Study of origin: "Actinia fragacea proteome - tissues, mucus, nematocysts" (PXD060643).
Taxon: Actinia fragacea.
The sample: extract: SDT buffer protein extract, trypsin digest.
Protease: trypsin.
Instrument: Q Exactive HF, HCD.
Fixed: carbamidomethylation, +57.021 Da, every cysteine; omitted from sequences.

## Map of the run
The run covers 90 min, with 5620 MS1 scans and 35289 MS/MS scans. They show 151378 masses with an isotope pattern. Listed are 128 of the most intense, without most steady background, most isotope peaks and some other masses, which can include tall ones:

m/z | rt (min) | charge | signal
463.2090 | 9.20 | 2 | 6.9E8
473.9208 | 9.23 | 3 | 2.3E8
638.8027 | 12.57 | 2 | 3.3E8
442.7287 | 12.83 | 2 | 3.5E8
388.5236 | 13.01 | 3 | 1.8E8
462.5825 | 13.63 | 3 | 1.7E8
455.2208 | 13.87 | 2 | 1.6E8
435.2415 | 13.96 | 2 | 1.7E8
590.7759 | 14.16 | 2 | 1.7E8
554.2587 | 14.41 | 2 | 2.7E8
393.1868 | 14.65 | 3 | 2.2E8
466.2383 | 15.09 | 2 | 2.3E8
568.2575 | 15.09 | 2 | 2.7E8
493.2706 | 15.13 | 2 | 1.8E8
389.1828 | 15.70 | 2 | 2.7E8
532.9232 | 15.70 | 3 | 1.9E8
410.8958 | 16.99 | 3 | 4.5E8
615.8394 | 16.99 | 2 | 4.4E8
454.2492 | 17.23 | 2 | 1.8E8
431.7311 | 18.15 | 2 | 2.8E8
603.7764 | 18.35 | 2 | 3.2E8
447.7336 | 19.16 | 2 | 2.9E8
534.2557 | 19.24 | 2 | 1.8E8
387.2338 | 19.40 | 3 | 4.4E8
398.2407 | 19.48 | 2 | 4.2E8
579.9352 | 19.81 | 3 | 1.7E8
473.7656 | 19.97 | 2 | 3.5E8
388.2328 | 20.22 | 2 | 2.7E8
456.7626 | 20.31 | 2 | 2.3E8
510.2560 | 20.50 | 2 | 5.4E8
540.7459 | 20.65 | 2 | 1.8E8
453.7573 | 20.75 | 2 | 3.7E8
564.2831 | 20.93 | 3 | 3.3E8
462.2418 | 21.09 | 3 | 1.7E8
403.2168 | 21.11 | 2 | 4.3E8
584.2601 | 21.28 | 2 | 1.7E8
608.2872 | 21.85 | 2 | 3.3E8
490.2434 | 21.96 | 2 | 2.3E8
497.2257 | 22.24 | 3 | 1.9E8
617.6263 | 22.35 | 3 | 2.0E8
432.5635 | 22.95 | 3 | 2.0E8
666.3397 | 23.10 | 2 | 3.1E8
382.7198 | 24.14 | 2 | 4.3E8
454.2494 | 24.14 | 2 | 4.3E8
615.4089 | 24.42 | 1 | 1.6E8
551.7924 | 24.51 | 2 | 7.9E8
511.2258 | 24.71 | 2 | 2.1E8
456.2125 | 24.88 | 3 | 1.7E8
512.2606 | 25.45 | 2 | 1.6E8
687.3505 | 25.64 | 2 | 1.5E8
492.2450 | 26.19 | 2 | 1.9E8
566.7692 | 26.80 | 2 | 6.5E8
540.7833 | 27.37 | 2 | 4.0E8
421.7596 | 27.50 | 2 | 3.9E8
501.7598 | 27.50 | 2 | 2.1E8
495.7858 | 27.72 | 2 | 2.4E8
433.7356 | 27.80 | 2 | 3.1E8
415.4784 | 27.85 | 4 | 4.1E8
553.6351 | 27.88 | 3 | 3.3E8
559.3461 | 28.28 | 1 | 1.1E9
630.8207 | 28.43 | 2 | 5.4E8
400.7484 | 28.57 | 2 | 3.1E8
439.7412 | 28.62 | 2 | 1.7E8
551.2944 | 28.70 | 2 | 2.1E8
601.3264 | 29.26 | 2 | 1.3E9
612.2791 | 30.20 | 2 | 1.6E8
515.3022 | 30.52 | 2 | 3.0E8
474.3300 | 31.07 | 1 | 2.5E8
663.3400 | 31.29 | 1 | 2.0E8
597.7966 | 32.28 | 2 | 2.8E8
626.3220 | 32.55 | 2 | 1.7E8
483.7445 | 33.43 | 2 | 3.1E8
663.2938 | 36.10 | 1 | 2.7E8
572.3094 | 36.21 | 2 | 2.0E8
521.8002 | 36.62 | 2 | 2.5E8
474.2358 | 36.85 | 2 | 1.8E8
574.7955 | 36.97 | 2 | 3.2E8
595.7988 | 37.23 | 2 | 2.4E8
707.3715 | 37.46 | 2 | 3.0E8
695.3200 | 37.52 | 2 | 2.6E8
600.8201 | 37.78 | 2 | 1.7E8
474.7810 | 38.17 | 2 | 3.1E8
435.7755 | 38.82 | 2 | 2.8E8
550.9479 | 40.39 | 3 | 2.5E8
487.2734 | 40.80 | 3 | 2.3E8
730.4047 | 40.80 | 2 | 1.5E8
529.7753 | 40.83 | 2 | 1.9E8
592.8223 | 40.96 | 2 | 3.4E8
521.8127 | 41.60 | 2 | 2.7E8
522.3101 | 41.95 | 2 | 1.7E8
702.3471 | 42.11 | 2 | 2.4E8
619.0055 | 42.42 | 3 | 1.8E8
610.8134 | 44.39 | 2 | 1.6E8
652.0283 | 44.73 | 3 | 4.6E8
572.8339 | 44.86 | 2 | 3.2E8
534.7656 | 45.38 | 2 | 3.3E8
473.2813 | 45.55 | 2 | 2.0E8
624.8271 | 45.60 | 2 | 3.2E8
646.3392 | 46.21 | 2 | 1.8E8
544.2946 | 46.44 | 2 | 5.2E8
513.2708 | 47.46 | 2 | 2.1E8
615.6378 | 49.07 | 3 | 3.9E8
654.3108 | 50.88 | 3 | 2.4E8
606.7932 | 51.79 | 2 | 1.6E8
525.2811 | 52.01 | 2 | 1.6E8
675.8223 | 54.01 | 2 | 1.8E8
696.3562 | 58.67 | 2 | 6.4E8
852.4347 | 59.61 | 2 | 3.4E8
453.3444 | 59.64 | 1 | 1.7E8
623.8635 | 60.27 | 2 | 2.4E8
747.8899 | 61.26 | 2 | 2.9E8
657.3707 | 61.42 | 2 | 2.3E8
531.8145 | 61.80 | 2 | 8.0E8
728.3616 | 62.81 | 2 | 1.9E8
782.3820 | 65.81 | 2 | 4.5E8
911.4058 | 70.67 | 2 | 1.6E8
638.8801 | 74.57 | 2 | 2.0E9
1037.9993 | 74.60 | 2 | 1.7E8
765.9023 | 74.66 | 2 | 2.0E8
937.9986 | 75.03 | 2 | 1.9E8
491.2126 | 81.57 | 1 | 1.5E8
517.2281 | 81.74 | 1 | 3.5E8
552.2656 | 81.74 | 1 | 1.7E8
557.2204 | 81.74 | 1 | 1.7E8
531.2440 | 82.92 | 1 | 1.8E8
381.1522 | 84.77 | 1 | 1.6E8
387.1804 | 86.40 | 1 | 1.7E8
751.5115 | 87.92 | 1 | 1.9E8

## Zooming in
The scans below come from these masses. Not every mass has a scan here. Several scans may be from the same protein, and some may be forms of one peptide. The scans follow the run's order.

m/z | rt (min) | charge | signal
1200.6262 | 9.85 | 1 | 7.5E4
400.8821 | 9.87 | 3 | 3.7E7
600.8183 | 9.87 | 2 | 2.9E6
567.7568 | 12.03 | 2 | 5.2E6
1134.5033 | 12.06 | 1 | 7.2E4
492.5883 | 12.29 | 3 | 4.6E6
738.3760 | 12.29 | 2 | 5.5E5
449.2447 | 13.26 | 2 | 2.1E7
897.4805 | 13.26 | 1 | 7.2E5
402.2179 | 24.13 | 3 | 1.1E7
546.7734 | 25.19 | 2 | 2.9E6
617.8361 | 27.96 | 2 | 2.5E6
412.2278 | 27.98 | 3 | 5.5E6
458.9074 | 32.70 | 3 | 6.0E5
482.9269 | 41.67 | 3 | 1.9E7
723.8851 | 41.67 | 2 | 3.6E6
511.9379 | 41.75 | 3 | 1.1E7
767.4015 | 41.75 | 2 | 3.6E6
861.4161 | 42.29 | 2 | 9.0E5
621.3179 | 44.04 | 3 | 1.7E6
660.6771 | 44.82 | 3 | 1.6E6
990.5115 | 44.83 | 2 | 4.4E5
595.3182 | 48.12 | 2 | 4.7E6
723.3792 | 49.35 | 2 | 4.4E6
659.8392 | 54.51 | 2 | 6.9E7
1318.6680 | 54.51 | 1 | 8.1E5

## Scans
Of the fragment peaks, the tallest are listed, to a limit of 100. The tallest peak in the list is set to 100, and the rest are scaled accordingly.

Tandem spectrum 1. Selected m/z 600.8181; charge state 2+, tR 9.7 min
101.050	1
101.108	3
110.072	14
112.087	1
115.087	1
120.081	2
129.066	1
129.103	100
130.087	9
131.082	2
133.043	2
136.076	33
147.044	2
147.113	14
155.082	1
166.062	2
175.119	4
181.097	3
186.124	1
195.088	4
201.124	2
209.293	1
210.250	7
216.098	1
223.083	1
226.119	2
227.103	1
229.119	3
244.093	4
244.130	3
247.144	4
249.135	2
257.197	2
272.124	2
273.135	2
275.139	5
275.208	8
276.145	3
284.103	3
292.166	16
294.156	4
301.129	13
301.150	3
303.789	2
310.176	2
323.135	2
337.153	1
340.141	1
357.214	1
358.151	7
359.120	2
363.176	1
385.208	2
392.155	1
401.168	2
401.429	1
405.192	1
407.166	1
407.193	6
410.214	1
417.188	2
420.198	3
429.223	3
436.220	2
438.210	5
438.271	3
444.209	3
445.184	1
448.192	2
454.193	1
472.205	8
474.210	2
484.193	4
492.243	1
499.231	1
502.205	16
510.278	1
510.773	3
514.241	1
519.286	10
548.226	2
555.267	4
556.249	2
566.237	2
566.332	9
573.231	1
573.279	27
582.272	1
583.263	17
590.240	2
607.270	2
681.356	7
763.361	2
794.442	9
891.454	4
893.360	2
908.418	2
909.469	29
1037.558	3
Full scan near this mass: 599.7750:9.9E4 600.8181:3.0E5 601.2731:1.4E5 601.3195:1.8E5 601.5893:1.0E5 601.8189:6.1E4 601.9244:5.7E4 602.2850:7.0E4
Proposed peptides: {"YKDLDGAYKK": "secure, 99%"}
Assignments: 147.113 y1, 275.208 y2, 438.271 y3, 566.332 y5, 681.356 y6, 794.442 y7, 909.469 y8, 1037.558 y9, 519.286 y9++, 292.166 b2, 407.193 b3, 763.361 b7, 129.103 y1-H2O, 130.087 y1-NH3, 257.197 y2-H2O, 891.454 y8-H2O, 510.278 y9-H2O++, 510.773 y9-NH3++, 275.139 b2-NH3, 908.418 b8-H2O, 244.093 DGA internal, 357.214 KDL internal, 401.168 DLDG internal, 101.108 immonium K, 136.076 immonium Y

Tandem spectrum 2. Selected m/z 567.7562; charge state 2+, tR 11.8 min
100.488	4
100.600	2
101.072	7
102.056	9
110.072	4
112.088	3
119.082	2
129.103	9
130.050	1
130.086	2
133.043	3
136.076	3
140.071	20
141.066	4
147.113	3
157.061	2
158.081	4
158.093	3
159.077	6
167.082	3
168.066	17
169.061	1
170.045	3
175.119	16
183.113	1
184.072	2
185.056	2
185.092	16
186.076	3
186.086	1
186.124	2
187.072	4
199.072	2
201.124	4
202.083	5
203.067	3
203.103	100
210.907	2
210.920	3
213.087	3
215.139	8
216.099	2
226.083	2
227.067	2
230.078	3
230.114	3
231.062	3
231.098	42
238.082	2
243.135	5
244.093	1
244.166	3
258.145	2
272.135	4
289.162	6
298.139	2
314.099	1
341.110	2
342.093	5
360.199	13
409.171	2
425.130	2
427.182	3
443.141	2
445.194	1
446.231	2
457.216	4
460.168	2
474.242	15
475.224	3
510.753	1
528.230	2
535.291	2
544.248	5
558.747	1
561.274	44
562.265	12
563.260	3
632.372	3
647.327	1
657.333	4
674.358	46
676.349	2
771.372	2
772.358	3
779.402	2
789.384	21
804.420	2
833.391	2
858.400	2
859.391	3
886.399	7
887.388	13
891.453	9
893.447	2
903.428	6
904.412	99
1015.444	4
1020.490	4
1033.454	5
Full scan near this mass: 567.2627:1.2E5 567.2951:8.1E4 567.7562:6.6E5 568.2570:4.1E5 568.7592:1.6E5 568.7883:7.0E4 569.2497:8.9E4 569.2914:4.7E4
Proposed peptides: {"TEN(deam)DLSNANR": "secure, 99%"}
Assignments: 175.119 y1, 289.162 y2, 360.199 y3, 474.242 y4, 561.274 y5, 674.358 y6, 789.384 y7, 904.412 y8, 1033.454 y9, 231.098 b2, 158.093 y1-NH3, 272.135 y2-NH3, 457.216 y4-NH3, 544.248 y5-NH3, 657.333 y6-NH3, 771.372 y7-H2O, 772.358 y7-NH3, 886.399 y8-H2O, 887.388 y8-NH3, 1015.444 y9-H2O, 213.087 b2-H2O, 443.141 b4-H2O, 203.103 a2, 558.747 precursor-H2O++, 183.113 LS-H2O internal, 184.072 SN-H2O internal, 186.086 NA internal, 201.124 LS internal, 202.083 SN internal, 203.067 N(deam)D-CO internal, 231.062 N(deam)D internal, 102.056 immonium E, 112.088 immonium R-NH3

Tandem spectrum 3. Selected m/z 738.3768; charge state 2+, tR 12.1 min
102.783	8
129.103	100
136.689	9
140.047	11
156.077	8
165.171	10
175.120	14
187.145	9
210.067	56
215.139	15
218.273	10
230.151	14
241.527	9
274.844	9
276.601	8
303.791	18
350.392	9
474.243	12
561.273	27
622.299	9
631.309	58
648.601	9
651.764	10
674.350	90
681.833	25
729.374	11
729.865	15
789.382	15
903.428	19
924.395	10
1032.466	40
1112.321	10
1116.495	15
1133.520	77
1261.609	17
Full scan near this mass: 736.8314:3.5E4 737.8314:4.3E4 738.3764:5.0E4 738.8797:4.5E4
Relative to scan 2, this peptide measures about 341.24 Da heavier. Recurring here: scan 2's y1, y4, y5, y6 and y7.
Proposed peptides: {"LTKTENDLSNANR": "secure, 99%"}
Assignments: 175.120 y1, 474.243 y4, 561.273 y5, 674.350 y6, 789.382 y7, 903.428 y8, 1032.466 y9, 1133.520 y10, 1261.609 y11, 631.309 y11++, 681.833 y12++, 215.139 b2, 1116.495 y10-NH3, 622.299 y11-H2O++, 187.145 a2, 729.374 precursor-H2O++, 729.865 precursor-NH3++, 230.151 TK internal

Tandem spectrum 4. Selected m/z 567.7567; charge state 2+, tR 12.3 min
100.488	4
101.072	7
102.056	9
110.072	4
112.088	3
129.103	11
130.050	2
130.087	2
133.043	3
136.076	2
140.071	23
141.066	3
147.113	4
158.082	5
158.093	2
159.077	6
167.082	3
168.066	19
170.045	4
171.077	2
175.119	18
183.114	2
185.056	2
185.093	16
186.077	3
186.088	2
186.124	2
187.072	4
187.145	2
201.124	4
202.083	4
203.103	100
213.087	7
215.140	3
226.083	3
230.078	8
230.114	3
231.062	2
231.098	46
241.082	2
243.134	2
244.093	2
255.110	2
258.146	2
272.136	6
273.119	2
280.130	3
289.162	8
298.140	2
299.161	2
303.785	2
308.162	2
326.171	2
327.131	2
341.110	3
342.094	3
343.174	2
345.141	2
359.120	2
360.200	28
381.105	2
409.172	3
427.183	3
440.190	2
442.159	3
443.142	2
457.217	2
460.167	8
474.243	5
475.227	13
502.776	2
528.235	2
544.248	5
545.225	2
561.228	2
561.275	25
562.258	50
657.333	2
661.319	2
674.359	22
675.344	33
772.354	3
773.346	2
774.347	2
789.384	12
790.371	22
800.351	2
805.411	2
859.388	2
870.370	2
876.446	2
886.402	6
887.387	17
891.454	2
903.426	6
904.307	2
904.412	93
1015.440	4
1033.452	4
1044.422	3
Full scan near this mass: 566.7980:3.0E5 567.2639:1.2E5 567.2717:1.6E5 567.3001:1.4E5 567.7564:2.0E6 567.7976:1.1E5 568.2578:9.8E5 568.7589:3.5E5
Same precursor as scan 2. A modification may sit on another residue here, which would move the fragments between the two sites. Shared peaks include scan 2's b2, y1, y2, y3, y8 and y9.
Proposed peptides: {"TENDLSN(deam)ANR": "probable, 95%"}
Assignments: 175.119 y1, 289.162 y2, 360.200 y3, 475.227 y4, 562.258 y5, 675.344 y6, 790.371 y7, 904.412 y8, 1033.452 y9, 231.098 b2, 345.141 b3, 460.167 b4, 158.093 y1-NH3, 272.136 y2-NH3, 343.174 y3-NH3, 457.217 y4-H2O, 544.248 y5-H2O, 273.119 y5-NH3++, 657.333 y6-H2O, 772.354 y7-H2O, 773.346 y7-NH3, 886.402 y8-H2O, 887.387 y8-NH3, 1015.440 y9-H2O, 213.087 b2-H2O, 327.131 b3-H2O, 442.159 b4-H2O, 443.142 b4-NH3, 203.103 a2, 159.077 N(deam)A-CO internal, 183.114 LS-H2O internal, 186.088 AN internal, 187.072 N(deam)A internal, 201.124 LS internal, 202.083 ND-CO internal, 226.083 EN-H2O internal, 230.078 ND internal, 244.093 EN internal, 341.110 END-H2O internal, 359.120 END internal, 102.056 immonium E, 112.088 immonium R-NH3

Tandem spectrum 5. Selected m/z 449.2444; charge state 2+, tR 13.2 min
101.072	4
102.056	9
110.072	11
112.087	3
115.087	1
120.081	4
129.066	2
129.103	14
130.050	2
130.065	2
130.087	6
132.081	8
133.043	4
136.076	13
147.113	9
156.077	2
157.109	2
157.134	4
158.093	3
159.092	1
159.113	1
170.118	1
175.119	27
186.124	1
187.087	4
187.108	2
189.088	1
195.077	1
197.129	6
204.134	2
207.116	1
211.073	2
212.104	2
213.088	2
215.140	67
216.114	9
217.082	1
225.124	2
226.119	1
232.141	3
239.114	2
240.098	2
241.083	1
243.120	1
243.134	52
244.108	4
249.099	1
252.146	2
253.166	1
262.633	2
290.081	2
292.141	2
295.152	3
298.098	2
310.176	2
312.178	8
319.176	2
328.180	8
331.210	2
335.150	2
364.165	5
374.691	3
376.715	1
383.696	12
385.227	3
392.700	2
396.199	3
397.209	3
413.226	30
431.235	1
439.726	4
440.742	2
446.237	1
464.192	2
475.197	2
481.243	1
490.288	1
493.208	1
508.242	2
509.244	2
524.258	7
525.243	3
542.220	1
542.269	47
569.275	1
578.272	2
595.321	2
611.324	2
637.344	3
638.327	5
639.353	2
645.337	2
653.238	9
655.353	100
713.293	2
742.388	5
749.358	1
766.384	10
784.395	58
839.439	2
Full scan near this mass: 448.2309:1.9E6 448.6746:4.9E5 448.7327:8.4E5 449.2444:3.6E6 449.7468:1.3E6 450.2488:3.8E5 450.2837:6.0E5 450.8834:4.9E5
Proposed peptides: {"IEIETHR": "secure, 99%"}
Assignments: 175.119 y1, 312.178 y2, 413.226 y3, 542.269 y4, 655.353 y5, 328.180 y5++, 784.395 y6, 392.700 y6++, 243.134 b2, 157.109 y1-H2O, 158.093 y1-NH3, 295.152 y2-NH3, 396.199 y3-NH3, 524.258 y4-H2O, 525.243 y4-NH3, 262.633 y4-H2O++, 637.344 y5-H2O, 638.327 y5-NH3, 319.176 y5-H2O++, 766.384 y6-H2O, 383.696 y6-H2O++, 225.124 b2-H2O, 215.140 a2, 239.114 TH internal, 481.243 IETH internal, 102.056 immonium E, 110.072 immonium H, 112.087 immonium R-NH3

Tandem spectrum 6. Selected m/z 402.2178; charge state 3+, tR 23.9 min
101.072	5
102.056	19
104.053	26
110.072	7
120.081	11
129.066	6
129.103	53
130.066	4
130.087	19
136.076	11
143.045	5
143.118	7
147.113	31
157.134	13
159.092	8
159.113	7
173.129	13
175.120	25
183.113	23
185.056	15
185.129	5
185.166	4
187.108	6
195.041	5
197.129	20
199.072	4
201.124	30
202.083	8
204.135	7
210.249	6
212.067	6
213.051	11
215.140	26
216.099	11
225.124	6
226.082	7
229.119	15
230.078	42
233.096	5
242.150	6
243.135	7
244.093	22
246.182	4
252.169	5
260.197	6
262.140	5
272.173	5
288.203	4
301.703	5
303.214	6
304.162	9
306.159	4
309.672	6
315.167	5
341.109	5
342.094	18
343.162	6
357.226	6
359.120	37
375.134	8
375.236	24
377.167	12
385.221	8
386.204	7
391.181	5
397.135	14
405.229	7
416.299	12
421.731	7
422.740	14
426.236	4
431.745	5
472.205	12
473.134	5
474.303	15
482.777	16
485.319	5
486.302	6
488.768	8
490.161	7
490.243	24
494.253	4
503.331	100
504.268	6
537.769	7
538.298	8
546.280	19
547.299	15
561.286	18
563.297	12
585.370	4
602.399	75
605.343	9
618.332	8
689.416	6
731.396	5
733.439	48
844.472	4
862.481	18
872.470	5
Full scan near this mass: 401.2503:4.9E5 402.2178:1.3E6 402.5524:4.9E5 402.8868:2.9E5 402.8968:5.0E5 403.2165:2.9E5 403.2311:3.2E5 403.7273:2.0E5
Proposed peptides: {"LDNEMVSLRK": "secure, 99%"}
Assignments: 147.113 y1, 303.214 y2, 416.299 y3, 503.331 y4, 252.169 y4++, 602.399 y5, 301.703 y5++, 733.439 y6, 862.481 y7, 431.745 y7++, 488.768 y8++, 546.280 y9++, 229.119 b2, 343.162 b3, 472.205 b4, 129.103 y1-H2O, 130.087 y1-NH3, 485.319 y4-H2O, 486.302 y4-NH3, 585.370 y5-NH3, 844.472 y7-H2O, 422.740 y7-H2O++, 537.769 y9-NH3++, 201.124 a2, 315.167 a3, 341.109 DNE-H2O internal, 357.226 SLR internal, 359.120 DNE internal, 375.134 NEM internal, 490.161 DNEM internal, 102.056 immonium E, 104.053 immonium M

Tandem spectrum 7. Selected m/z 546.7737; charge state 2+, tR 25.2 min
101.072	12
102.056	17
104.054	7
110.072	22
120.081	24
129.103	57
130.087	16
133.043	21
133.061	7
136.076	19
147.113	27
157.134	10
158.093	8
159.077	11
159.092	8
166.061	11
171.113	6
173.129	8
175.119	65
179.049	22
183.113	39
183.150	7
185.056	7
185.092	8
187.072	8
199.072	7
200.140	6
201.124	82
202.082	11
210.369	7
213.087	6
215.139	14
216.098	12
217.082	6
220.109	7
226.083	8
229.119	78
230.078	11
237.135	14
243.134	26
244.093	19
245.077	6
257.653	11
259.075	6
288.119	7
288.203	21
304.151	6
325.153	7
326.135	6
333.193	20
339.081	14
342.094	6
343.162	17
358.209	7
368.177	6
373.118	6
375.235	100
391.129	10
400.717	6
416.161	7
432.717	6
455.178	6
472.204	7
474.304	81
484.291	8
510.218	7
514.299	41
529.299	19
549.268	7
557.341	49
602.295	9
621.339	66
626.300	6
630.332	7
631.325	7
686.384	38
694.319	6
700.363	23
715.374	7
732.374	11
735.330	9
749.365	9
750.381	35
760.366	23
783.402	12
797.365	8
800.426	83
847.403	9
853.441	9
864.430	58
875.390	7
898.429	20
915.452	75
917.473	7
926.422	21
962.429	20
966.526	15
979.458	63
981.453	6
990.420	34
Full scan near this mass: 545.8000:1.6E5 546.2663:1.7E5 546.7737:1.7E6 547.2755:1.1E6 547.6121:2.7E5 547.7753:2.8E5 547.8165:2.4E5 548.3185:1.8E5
Against scan 6, the neutral mass is about 112.10 Da lighter. Recurring here: that scan's b2, b3 and b4. Moved by the same mass, divided by the ion's charge: that scan's y6 to 621.339 (y5 here), y7 to 750.381 (y6 here), y8++ to 432.717 (y7++ here).
Proposed peptides: {"LDNEM(ox)VSLR": "secure, 99%"}
Assignments: 175.119 y1, 288.203 y2, 375.235 y3, 474.304 y4, 621.339 y5, 750.381 y6, 864.430 y7, 432.717 y7++, 979.458 y8, 229.119 b2, 343.162 b3, 472.204 b4, 158.093 y1-NH3, 358.209 y3-NH3, 557.341 y5-CH4SO, 686.384 y6-CH4SO, 732.374 y6-H2O, 800.426 y7-CH4SO, 847.403 y7-NH3, 400.717 y7-CH4SO++, 915.452 y8-CH4SO, 962.429 y8-NH3, 325.153 b3-H2O, 326.135 b3-NH3, 455.178 b4-NH3, 201.124 a2, 373.118 NEM(ox)-H2O internal, 391.129 NEM(ox) internal, 102.056 immonium E, 104.054 immonium M

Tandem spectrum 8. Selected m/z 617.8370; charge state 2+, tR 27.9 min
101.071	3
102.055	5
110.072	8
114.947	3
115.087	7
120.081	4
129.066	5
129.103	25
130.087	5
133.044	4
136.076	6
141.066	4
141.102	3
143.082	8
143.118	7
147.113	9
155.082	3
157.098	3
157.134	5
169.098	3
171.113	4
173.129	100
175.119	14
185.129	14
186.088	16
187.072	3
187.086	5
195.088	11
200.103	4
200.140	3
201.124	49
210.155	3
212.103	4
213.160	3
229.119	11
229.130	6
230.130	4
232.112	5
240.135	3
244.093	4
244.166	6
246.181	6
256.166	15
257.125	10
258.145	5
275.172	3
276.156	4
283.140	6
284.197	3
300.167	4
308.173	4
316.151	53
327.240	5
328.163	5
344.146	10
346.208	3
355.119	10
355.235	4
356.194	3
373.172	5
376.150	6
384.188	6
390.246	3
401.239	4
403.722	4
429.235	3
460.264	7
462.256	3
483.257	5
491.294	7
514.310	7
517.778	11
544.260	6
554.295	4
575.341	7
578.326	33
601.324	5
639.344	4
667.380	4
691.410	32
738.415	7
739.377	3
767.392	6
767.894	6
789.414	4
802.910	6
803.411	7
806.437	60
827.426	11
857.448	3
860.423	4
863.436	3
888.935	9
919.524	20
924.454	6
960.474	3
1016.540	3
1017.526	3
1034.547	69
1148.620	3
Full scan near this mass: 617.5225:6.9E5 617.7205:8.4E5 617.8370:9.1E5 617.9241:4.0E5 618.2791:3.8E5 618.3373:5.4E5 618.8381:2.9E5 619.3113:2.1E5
Proposed peptides: {"SIDIDISTSKR": "secure, 99%"}
Assignments: 175.119 y1, 390.246 y3, 491.294 y4, 578.326 y5, 691.410 y6, 346.208 y6++, 806.437 y7, 403.722 y7++, 919.524 y8, 460.264 y8++, 1034.547 y9, 517.778 y9++, 201.124 b2, 316.151 b3, 429.235 b4, 544.260 b5, 789.414 y7-NH3, 1016.540 y9-H2O, 1017.526 y9-NH3, 173.129 a2, 401.239 a4, 229.119 ID internal, 344.146 DID internal

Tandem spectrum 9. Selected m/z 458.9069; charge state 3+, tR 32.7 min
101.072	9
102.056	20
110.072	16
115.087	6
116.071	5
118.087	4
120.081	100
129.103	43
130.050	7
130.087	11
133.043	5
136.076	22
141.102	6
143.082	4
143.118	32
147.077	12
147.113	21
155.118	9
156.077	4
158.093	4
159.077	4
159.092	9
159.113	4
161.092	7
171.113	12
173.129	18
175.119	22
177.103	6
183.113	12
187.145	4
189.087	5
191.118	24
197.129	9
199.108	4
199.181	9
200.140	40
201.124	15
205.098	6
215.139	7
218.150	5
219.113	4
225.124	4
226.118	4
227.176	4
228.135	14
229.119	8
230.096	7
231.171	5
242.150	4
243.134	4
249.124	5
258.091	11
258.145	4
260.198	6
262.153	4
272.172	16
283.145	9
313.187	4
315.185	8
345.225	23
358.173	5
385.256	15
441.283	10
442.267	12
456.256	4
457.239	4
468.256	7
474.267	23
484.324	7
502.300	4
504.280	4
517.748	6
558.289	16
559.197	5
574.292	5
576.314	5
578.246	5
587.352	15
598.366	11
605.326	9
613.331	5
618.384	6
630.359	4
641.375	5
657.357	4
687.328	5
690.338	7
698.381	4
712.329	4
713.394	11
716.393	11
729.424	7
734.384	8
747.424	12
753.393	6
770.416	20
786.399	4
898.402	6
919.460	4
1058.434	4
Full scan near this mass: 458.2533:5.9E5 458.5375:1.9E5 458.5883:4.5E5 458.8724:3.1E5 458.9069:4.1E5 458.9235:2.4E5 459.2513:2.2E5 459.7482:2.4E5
Proposed peptides: {"NILDGQSAWKDK": "probable, 90%"}
Assignments: 147.113 y1, 576.314 y4, 734.384 y6, 919.460 y8, 517.748 y9++, 574.292 y10++, 228.135 b2, 129.103 y1-H2O, 130.087 y1-NH3, 200.140 a2, 101.072 immonium Q, 159.092 immonium W

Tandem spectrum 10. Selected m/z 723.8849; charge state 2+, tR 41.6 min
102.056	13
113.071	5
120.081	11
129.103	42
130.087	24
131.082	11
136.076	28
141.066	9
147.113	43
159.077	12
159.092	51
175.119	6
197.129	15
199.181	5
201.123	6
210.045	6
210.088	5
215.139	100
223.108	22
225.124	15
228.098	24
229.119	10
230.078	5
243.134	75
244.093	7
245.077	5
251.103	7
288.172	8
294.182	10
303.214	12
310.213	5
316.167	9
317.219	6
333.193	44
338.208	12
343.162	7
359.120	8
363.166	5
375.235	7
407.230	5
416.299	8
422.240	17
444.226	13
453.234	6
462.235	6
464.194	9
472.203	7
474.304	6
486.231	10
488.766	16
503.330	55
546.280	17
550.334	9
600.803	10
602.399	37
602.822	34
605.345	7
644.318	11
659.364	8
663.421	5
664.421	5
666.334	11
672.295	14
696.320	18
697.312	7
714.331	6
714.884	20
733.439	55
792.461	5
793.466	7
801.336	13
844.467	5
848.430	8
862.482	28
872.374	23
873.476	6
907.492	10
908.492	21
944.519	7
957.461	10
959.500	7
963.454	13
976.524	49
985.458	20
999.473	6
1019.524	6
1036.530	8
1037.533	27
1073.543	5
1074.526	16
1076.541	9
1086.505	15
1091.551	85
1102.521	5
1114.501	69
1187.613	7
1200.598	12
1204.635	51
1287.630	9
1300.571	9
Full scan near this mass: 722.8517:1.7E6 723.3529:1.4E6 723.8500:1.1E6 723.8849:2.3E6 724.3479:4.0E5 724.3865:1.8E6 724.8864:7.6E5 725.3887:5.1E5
Compared with scan 6, this peptide measures about 242.12 Da heavier. Shared peaks include that scan's y2, y3, y4, y5, y6, y7, y8++ and y9++. Shifted by that mass: scan 6's b4 to 714.331 (b6 here).
Proposed peptides: {"ELLDNEMVSLRK": "secure, 99%"}
Assignments: 147.113 y1, 303.214 y2, 416.299 y3, 503.330 y4, 602.399 y5, 733.439 y6, 862.482 y7, 976.524 y8, 488.766 y8++, 1091.551 y9, 546.280 y9++, 1204.635 y10, 602.822 y10++, 659.364 y11++, 243.134 b2, 714.331 b6, 129.103 y1-H2O, 130.087 y1-NH3, 844.467 y7-H2O, 959.500 y8-NH3, 1073.543 y9-H2O, 1074.526 y9-NH3, 1187.613 y10-NH3, 225.124 b2-H2O, 338.208 b3-H2O, 453.234 b4-H2O, 696.320 b6-H2O, 102.056 a1, 215.139 a2, 714.884 precursor-H2O++, 201.123 SL internal, 229.119 LD internal, 230.078 DN internal, 244.093 NE internal, 343.162 LDN internal, 359.120 DNE internal, 472.203 LDNE internal
Another precursor seems to contribute: DRVDADEALEWK/2 at m/z 723.85, with 333.193 y2, 462.235 y3, 486.231 b4, 672.295 b6, 801.336 b7, 872.374 b8, 985.458 b9, 1114.501 b10

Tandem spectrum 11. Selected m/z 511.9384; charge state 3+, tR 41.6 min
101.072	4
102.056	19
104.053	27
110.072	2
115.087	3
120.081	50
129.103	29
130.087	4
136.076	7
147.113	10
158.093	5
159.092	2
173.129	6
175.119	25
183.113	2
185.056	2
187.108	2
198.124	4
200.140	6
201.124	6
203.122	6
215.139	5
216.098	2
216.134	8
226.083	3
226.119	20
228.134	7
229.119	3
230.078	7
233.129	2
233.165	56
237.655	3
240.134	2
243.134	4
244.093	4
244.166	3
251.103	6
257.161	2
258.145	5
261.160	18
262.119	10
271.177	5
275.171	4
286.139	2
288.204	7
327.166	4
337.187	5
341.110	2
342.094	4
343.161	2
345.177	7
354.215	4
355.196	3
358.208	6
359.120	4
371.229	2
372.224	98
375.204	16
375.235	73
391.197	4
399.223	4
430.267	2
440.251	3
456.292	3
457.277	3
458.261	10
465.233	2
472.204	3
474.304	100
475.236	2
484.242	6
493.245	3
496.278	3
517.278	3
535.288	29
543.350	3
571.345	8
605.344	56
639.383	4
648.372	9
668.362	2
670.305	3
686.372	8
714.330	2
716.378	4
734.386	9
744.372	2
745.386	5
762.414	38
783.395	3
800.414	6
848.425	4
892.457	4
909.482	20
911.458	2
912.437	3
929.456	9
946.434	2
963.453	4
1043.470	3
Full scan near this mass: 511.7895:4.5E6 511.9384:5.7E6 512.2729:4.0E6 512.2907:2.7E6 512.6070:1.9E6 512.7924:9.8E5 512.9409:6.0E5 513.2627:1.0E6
Relative to scan 7, this peptide measures about 441.26 Da heavier. Recurring here: that scan's y1, y2, y3 and y4.
Proposed peptides: {"SKELLDNEMVSLR": "secure, 98%"}
Assignments: 175.119 y1, 288.204 y2, 375.235 y3, 474.304 y4, 237.655 y4++, 605.344 y5, 734.386 y6, 848.425 y7, 963.453 y8, 216.134 b2, 345.177 b3, 458.261 b4, 571.345 b5, 686.372 b6, 800.414 b7, 929.456 b8, 465.233 b8++, 158.093 y1-NH3, 271.177 y2-NH3, 358.208 y3-NH3, 456.292 y4-H2O, 457.277 y4-NH3, 716.378 y6-H2O, 946.434 y8-NH3, 198.124 b2-H2O, 327.166 b3-H2O, 440.251 b4-H2O, 668.362 b6-H2O, 783.395 b7-NH3, 912.437 b8-NH3, 1043.470 b9-NH3, 430.267 a4, 543.350 a5, 173.129 SL-CO internal, 183.113 SL-H2O internal, 187.108 VS internal, 201.124 SL internal, 215.139 EL-CO internal, 216.098 NE-CO internal, 226.083 NE-H2O internal, 229.119 LD internal, 230.078 DN internal, 240.134 KE-H2O internal, 243.134 EL internal, 244.093 NE internal, 258.145 KE internal, 341.110 DNE-H2O internal, 343.161 LDN internal, 359.120 DNE internal, 371.229 KEL internal, 472.204 LDNE internal, 102.056 immonium E, 104.053 immonium M

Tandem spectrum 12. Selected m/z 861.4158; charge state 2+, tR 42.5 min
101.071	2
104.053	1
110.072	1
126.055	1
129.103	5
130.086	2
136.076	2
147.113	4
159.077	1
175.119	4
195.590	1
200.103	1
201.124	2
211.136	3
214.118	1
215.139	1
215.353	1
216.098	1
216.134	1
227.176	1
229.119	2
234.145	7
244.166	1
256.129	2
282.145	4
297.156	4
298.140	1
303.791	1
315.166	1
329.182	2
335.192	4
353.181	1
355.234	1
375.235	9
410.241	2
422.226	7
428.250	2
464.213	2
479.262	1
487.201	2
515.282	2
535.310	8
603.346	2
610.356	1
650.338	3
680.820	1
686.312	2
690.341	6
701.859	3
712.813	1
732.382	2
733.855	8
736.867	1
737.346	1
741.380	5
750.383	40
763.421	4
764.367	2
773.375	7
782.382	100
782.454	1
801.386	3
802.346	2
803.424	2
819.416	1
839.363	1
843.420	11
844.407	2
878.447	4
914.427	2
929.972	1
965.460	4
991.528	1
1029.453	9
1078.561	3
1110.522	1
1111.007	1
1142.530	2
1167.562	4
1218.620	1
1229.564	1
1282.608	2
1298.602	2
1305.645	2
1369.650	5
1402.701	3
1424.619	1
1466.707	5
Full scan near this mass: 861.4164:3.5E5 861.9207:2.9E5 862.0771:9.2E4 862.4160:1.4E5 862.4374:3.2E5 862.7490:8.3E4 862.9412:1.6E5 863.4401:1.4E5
Proposed peptides: {"SAPPSGM(ox)SIDIDISTSK": "secure, 99%"}
Assignments: 147.113 y1, 234.145 y2, 335.192 y3, 422.226 y4, 535.310 y5, 650.338 y6, 763.421 y7, 878.447 y8, 991.528 y9, 1078.561 y10, 1369.650 y13, 1466.707 y14, 733.855 y14++, 782.382 y15++, 159.077 b2, 256.129 b3, 353.181 b4, 129.103 y1-H2O, 130.086 y1-NH3, 216.134 y2-H2O, 1218.620 y12-CH4SO, 1402.701 y14-CH4SO, 701.859 y14-CH4SO++, 750.383 y15-CH4SO++, 773.375 y15-H2O++, 201.124 SI internal, 229.119 ID internal, 282.145 PPS internal, 104.053 immonium M

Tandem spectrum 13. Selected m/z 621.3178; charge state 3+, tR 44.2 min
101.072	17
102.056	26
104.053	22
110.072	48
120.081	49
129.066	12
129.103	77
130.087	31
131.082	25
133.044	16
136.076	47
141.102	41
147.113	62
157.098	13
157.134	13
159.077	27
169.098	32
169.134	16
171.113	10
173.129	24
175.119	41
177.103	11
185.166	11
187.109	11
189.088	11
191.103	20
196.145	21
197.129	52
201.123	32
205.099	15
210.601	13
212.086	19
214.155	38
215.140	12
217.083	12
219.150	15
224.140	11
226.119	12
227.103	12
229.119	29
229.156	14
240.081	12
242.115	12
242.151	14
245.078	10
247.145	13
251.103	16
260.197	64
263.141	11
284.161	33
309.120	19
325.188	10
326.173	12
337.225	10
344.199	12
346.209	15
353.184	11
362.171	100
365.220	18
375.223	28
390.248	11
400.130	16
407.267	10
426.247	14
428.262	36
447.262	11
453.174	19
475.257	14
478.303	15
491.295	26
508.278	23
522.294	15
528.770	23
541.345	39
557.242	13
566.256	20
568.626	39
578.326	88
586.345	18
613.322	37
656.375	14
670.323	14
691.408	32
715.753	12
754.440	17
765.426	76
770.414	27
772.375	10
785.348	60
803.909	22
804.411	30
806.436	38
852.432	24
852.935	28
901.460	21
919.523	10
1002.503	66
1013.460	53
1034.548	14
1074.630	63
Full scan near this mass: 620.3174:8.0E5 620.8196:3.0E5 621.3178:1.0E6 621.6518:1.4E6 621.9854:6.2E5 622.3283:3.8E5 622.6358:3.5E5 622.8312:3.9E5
Against scan 8, this peptide measures about 627.27 Da heavier. Shared peaks include scan 8's y3, y4, y5, y6, y6++, y7, y8 and y9.
Proposed peptides: {"SAPPSGMSIDIDISTSKR": "secure, 99%"}
Assignments: 175.119 y1, 390.248 y3, 491.295 y4, 578.326 y5, 691.408 y6, 346.209 y6++, 806.436 y7, 919.523 y8, 1034.548 y9, 803.909 y15++, 852.432 y16++, 568.626 y16+++, 159.077 b2, 353.184 b4, 131.082 a2, 325.188 a4, 104.053 immonium M, 804.411 y15++ isotope, 852.935 y16++ isotope

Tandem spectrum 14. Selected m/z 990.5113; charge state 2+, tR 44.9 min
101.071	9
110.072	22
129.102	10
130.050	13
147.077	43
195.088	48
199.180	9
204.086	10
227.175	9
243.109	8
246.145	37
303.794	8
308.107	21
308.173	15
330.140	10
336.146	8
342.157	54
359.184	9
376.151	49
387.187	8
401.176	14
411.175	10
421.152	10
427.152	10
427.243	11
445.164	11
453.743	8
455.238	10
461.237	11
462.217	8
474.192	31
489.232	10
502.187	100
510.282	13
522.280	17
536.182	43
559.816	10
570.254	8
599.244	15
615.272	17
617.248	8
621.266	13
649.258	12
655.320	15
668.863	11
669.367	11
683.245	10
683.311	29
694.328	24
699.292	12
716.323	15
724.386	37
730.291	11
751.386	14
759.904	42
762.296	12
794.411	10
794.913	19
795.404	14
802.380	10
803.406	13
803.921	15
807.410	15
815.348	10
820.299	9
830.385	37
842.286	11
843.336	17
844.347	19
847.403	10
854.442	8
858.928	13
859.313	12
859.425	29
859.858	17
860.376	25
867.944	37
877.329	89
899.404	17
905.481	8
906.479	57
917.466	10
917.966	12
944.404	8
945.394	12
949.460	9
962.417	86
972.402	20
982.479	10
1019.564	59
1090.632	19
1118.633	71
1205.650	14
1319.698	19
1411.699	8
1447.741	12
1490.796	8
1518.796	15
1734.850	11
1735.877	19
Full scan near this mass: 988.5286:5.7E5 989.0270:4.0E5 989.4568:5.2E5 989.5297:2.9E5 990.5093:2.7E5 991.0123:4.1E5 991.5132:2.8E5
Proposed peptides: {"DRLHGDLVIVSNQASEVQ": "secure, 99%"}
Assignments: 147.077 y1, 246.145 y2, 462.217 y4, 522.280 b4, 694.328 b6, 807.410 b7, 906.479 b8, 1019.564 b9, 510.282 b9++, 1118.633 b10, 559.816 b10++, 1205.650 b11, 1319.698 b12, 1447.741 b13, 724.386 b13++, 1518.796 b14, 759.904 b14++, 803.406 b15++, 1734.850 b16, 867.944 b16++, 917.466 b17++, 130.050 y1-NH3, 751.386 b14-NH3++, 794.411 b15-H2O++, 794.913 b15-NH3++, 858.928 b16-H2O++, 859.425 b16-NH3++, 1090.632 a10, 308.173 LHG internal, 330.140 SNQ internal, 387.187 ASEV internal, 401.176 SNQA internal, 101.071 immonium Q, 110.072 immonium H, 917.966 b17++ isotope

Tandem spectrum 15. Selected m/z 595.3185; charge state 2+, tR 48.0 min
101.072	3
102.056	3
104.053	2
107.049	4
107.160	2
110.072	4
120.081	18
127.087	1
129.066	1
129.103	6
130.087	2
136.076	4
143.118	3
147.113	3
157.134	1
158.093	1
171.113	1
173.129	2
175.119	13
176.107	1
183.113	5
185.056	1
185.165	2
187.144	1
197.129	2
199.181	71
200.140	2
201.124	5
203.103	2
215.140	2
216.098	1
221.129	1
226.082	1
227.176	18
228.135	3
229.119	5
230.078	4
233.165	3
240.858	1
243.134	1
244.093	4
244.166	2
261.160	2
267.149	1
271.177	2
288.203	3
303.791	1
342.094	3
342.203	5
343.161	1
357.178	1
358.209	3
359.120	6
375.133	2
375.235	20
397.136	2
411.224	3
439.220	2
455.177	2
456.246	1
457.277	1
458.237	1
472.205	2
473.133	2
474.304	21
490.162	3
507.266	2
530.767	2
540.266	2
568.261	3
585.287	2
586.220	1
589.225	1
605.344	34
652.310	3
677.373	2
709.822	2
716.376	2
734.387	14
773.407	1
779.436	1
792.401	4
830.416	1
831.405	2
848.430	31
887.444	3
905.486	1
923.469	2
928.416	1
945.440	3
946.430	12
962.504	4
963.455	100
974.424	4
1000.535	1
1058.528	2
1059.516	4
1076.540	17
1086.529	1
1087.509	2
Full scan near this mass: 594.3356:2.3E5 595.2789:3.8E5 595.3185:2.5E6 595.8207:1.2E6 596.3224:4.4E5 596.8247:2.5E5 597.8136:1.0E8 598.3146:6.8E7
Relative to scan 11, this peptide measures about 344.17 Da lighter. Shared peaks include that scan's y1, y2, y3, y4, y5, y6, y7 and y8. Moved by the same mass: that scan's b5 to 227.176 (b2 here), b6 to 342.203 (b3 here), b7 to 456.246 (b4 here), b8 to 585.287 (b5 here).
Proposed peptides: {"LLDNEMVSLR": "secure, 99%"}
Assignments: 175.119 y1, 288.203 y2, 375.235 y3, 474.304 y4, 605.344 y5, 734.387 y6, 848.430 y7, 963.455 y8, 1076.540 y9, 227.176 b2, 342.203 b3, 456.246 b4, 585.287 b5, 158.093 y1-NH3, 271.177 y2-NH3, 358.209 y3-NH3, 457.277 y4-NH3, 716.376 y6-H2O, 830.416 y7-H2O, 831.405 y7-NH3, 945.440 y8-H2O, 946.430 y8-NH3, 1058.528 y9-H2O, 1059.516 y9-NH3, 439.220 b4-NH3, 568.261 b5-NH3, 199.181 a2, 173.129 SL-CO internal, 183.113 SL-H2O internal, 201.124 SL internal, 216.098 NE-CO internal, 226.082 NE-H2O internal, 229.119 LD internal, 230.078 DN internal, 244.093 NE internal, 343.161 LDN internal, 359.120 DNE internal, 375.133 NEM internal, 472.205 LDNE internal, 490.162 DNEM internal, 102.056 immonium E, 104.053 immonium M

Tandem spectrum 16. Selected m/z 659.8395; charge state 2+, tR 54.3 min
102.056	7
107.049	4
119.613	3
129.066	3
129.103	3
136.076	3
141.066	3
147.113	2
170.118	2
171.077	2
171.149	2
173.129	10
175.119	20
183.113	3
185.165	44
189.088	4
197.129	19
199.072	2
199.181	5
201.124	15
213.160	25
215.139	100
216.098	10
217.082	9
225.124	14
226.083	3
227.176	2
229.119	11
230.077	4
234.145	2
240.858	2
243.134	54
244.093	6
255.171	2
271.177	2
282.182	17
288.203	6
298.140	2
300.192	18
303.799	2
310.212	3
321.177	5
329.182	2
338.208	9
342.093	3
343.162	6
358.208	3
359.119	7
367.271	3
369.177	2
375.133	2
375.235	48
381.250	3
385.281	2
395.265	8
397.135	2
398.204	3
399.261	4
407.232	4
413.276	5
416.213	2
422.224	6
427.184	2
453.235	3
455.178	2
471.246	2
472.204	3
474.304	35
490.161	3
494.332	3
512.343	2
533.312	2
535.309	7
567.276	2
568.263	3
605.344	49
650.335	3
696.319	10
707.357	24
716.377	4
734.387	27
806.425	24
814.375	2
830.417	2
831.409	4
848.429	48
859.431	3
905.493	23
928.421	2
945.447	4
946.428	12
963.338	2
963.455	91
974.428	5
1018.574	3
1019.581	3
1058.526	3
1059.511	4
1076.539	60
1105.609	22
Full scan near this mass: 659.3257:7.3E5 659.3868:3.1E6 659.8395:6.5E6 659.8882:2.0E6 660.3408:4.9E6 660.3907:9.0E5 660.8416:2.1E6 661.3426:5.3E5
Relative to scan 10, this peptide measures about 128.09 Da lighter. Shared peaks include scan 10's b2. Shifted by that mass: scan 10's y2 to 175.119 (y1 here), y3 to 288.203 (y2 here), y4 to 375.235 (y3 here), y5 to 474.304 (y4 here), y6 to 605.344 (y5 here).
Proposed peptides: {"ELLDNEMVSLR": "secure, 99%"}
Assignments: 175.119 y1, 288.203 y2, 375.235 y3, 474.304 y4, 605.344 y5, 734.387 y6, 848.429 y7, 963.455 y8, 1076.539 y9, 243.134 b2, 471.246 b4, 271.177 y2-NH3, 358.208 y3-NH3, 716.377 y6-H2O, 830.417 y7-H2O, 831.409 y7-NH3, 945.447 y8-H2O, 946.428 y8-NH3, 1058.526 y9-H2O, 1059.511 y9-NH3, 225.124 b2-H2O, 338.208 b3-H2O, 453.235 b4-H2O, 567.276 b5-H2O, 568.263 b5-NH3, 696.319 b6-H2O, 102.056 a1, 215.139 a2, 173.129 SL-CO internal, 183.113 SL-H2O internal, 199.181 LL-CO internal, 201.124 SL internal, 216.098 NE-CO internal, 226.083 NE-H2O internal, 227.176 LL internal, 229.119 LD internal, 230.077 DN internal, 244.093 NE internal, 282.182 VSL-H2O internal, 300.192 VSL internal, 343.162 LDN internal, 359.119 DNE internal, 375.133 NEM internal, 472.204 LDNE internal, 490.161 DNEM internal

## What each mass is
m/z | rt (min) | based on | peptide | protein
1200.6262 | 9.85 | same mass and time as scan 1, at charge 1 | YKDLDGAYKK | Major antigen-like (A0A6P8ILG1)
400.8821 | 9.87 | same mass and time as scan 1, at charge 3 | YKDLDGAYKK | Major antigen-like (A0A6P8ILG1)
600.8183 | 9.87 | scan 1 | YKDLDGAYKK | Major antigen-like (A0A6P8ILG1)
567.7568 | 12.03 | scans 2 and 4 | TEN(deam)DLSNANR | Major antigen-like (A0A6P8ILG1)
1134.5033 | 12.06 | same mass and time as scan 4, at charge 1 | TENDLSN(deam)ANR | Major antigen-like (A0A6P8ILG1)
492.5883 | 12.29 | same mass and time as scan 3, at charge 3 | LTKTENDLSNANR | Major antigen-like (A0A6P8ILG1)
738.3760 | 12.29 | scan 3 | LTKTENDLSNANR | Major antigen-like (A0A6P8ILG1)
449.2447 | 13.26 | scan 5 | IEIETHR | Major antigen-like (A0A6P8ILG1)
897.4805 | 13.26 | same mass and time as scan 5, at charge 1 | IEIETHR | Major antigen-like (A0A6P8ILG1)
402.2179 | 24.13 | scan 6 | LDNEMVSLRK | Major antigen-like (A0A6P8ILG1)
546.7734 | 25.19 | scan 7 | LDNEM(ox)VSLR | Major antigen-like (A0A6P8ILG1)
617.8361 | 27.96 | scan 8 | SIDIDISTSKR | Major antigen-like (A0A6P8ILG1)
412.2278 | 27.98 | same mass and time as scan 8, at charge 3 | SIDIDISTSKR | Major antigen-like (A0A6P8ILG1)
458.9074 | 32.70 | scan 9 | NILDGQSAWKDK | Major antigen-like (A0A6P8ILG1)
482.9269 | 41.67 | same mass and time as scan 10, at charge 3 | ELLDNEMVSLRK | Major antigen-like (A0A6P8ILG1)
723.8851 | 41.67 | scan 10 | ELLDNEMVSLRK | Major antigen-like (A0A6P8ILG1)
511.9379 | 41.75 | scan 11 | SKELLDNEMVSLR | Major antigen-like (A0A6P8ILG1)
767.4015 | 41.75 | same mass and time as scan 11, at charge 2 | SKELLDNEMVSLR | Major antigen-like (A0A6P8ILG1)
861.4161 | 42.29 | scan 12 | SAPPSGM(ox)SIDIDISTSK | Major antigen-like (A0A6P8ILG1)
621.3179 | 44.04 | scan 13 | SAPPSGMSIDIDISTSKR | Major antigen-like (A0A6P8ILG1)
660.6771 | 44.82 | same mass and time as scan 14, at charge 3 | DRLHGDLVIVSNQASEVQ | Major antigen-like (A0A6P8ILG1)
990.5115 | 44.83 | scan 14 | DRLHGDLVIVSNQASEVQ | Major antigen-like (A0A6P8ILG1)
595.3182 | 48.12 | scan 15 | LLDNEMVSLR | Major antigen-like (A0A6P8ILG1)
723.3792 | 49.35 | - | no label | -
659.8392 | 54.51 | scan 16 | ELLDNEMVSLR | Major antigen-like (A0A6P8ILG1)
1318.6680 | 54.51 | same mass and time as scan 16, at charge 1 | ELLDNEMVSLR | Major antigen-like (A0A6P8ILG1)

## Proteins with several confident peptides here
- Scans 1, 2, 3, 4, 5, 6, 7, 8, 9, 10, 11, 12, 13, 14, 15 and 16: 15 peptides of Major antigen-like (LOC116302485, A0A6P8ILG1, Actinia tenebrosa). These scans cover residues 2006-2012, 2016-2061, 2065-2078, 2080-2092 and 2095-2106 of its 2835 residues.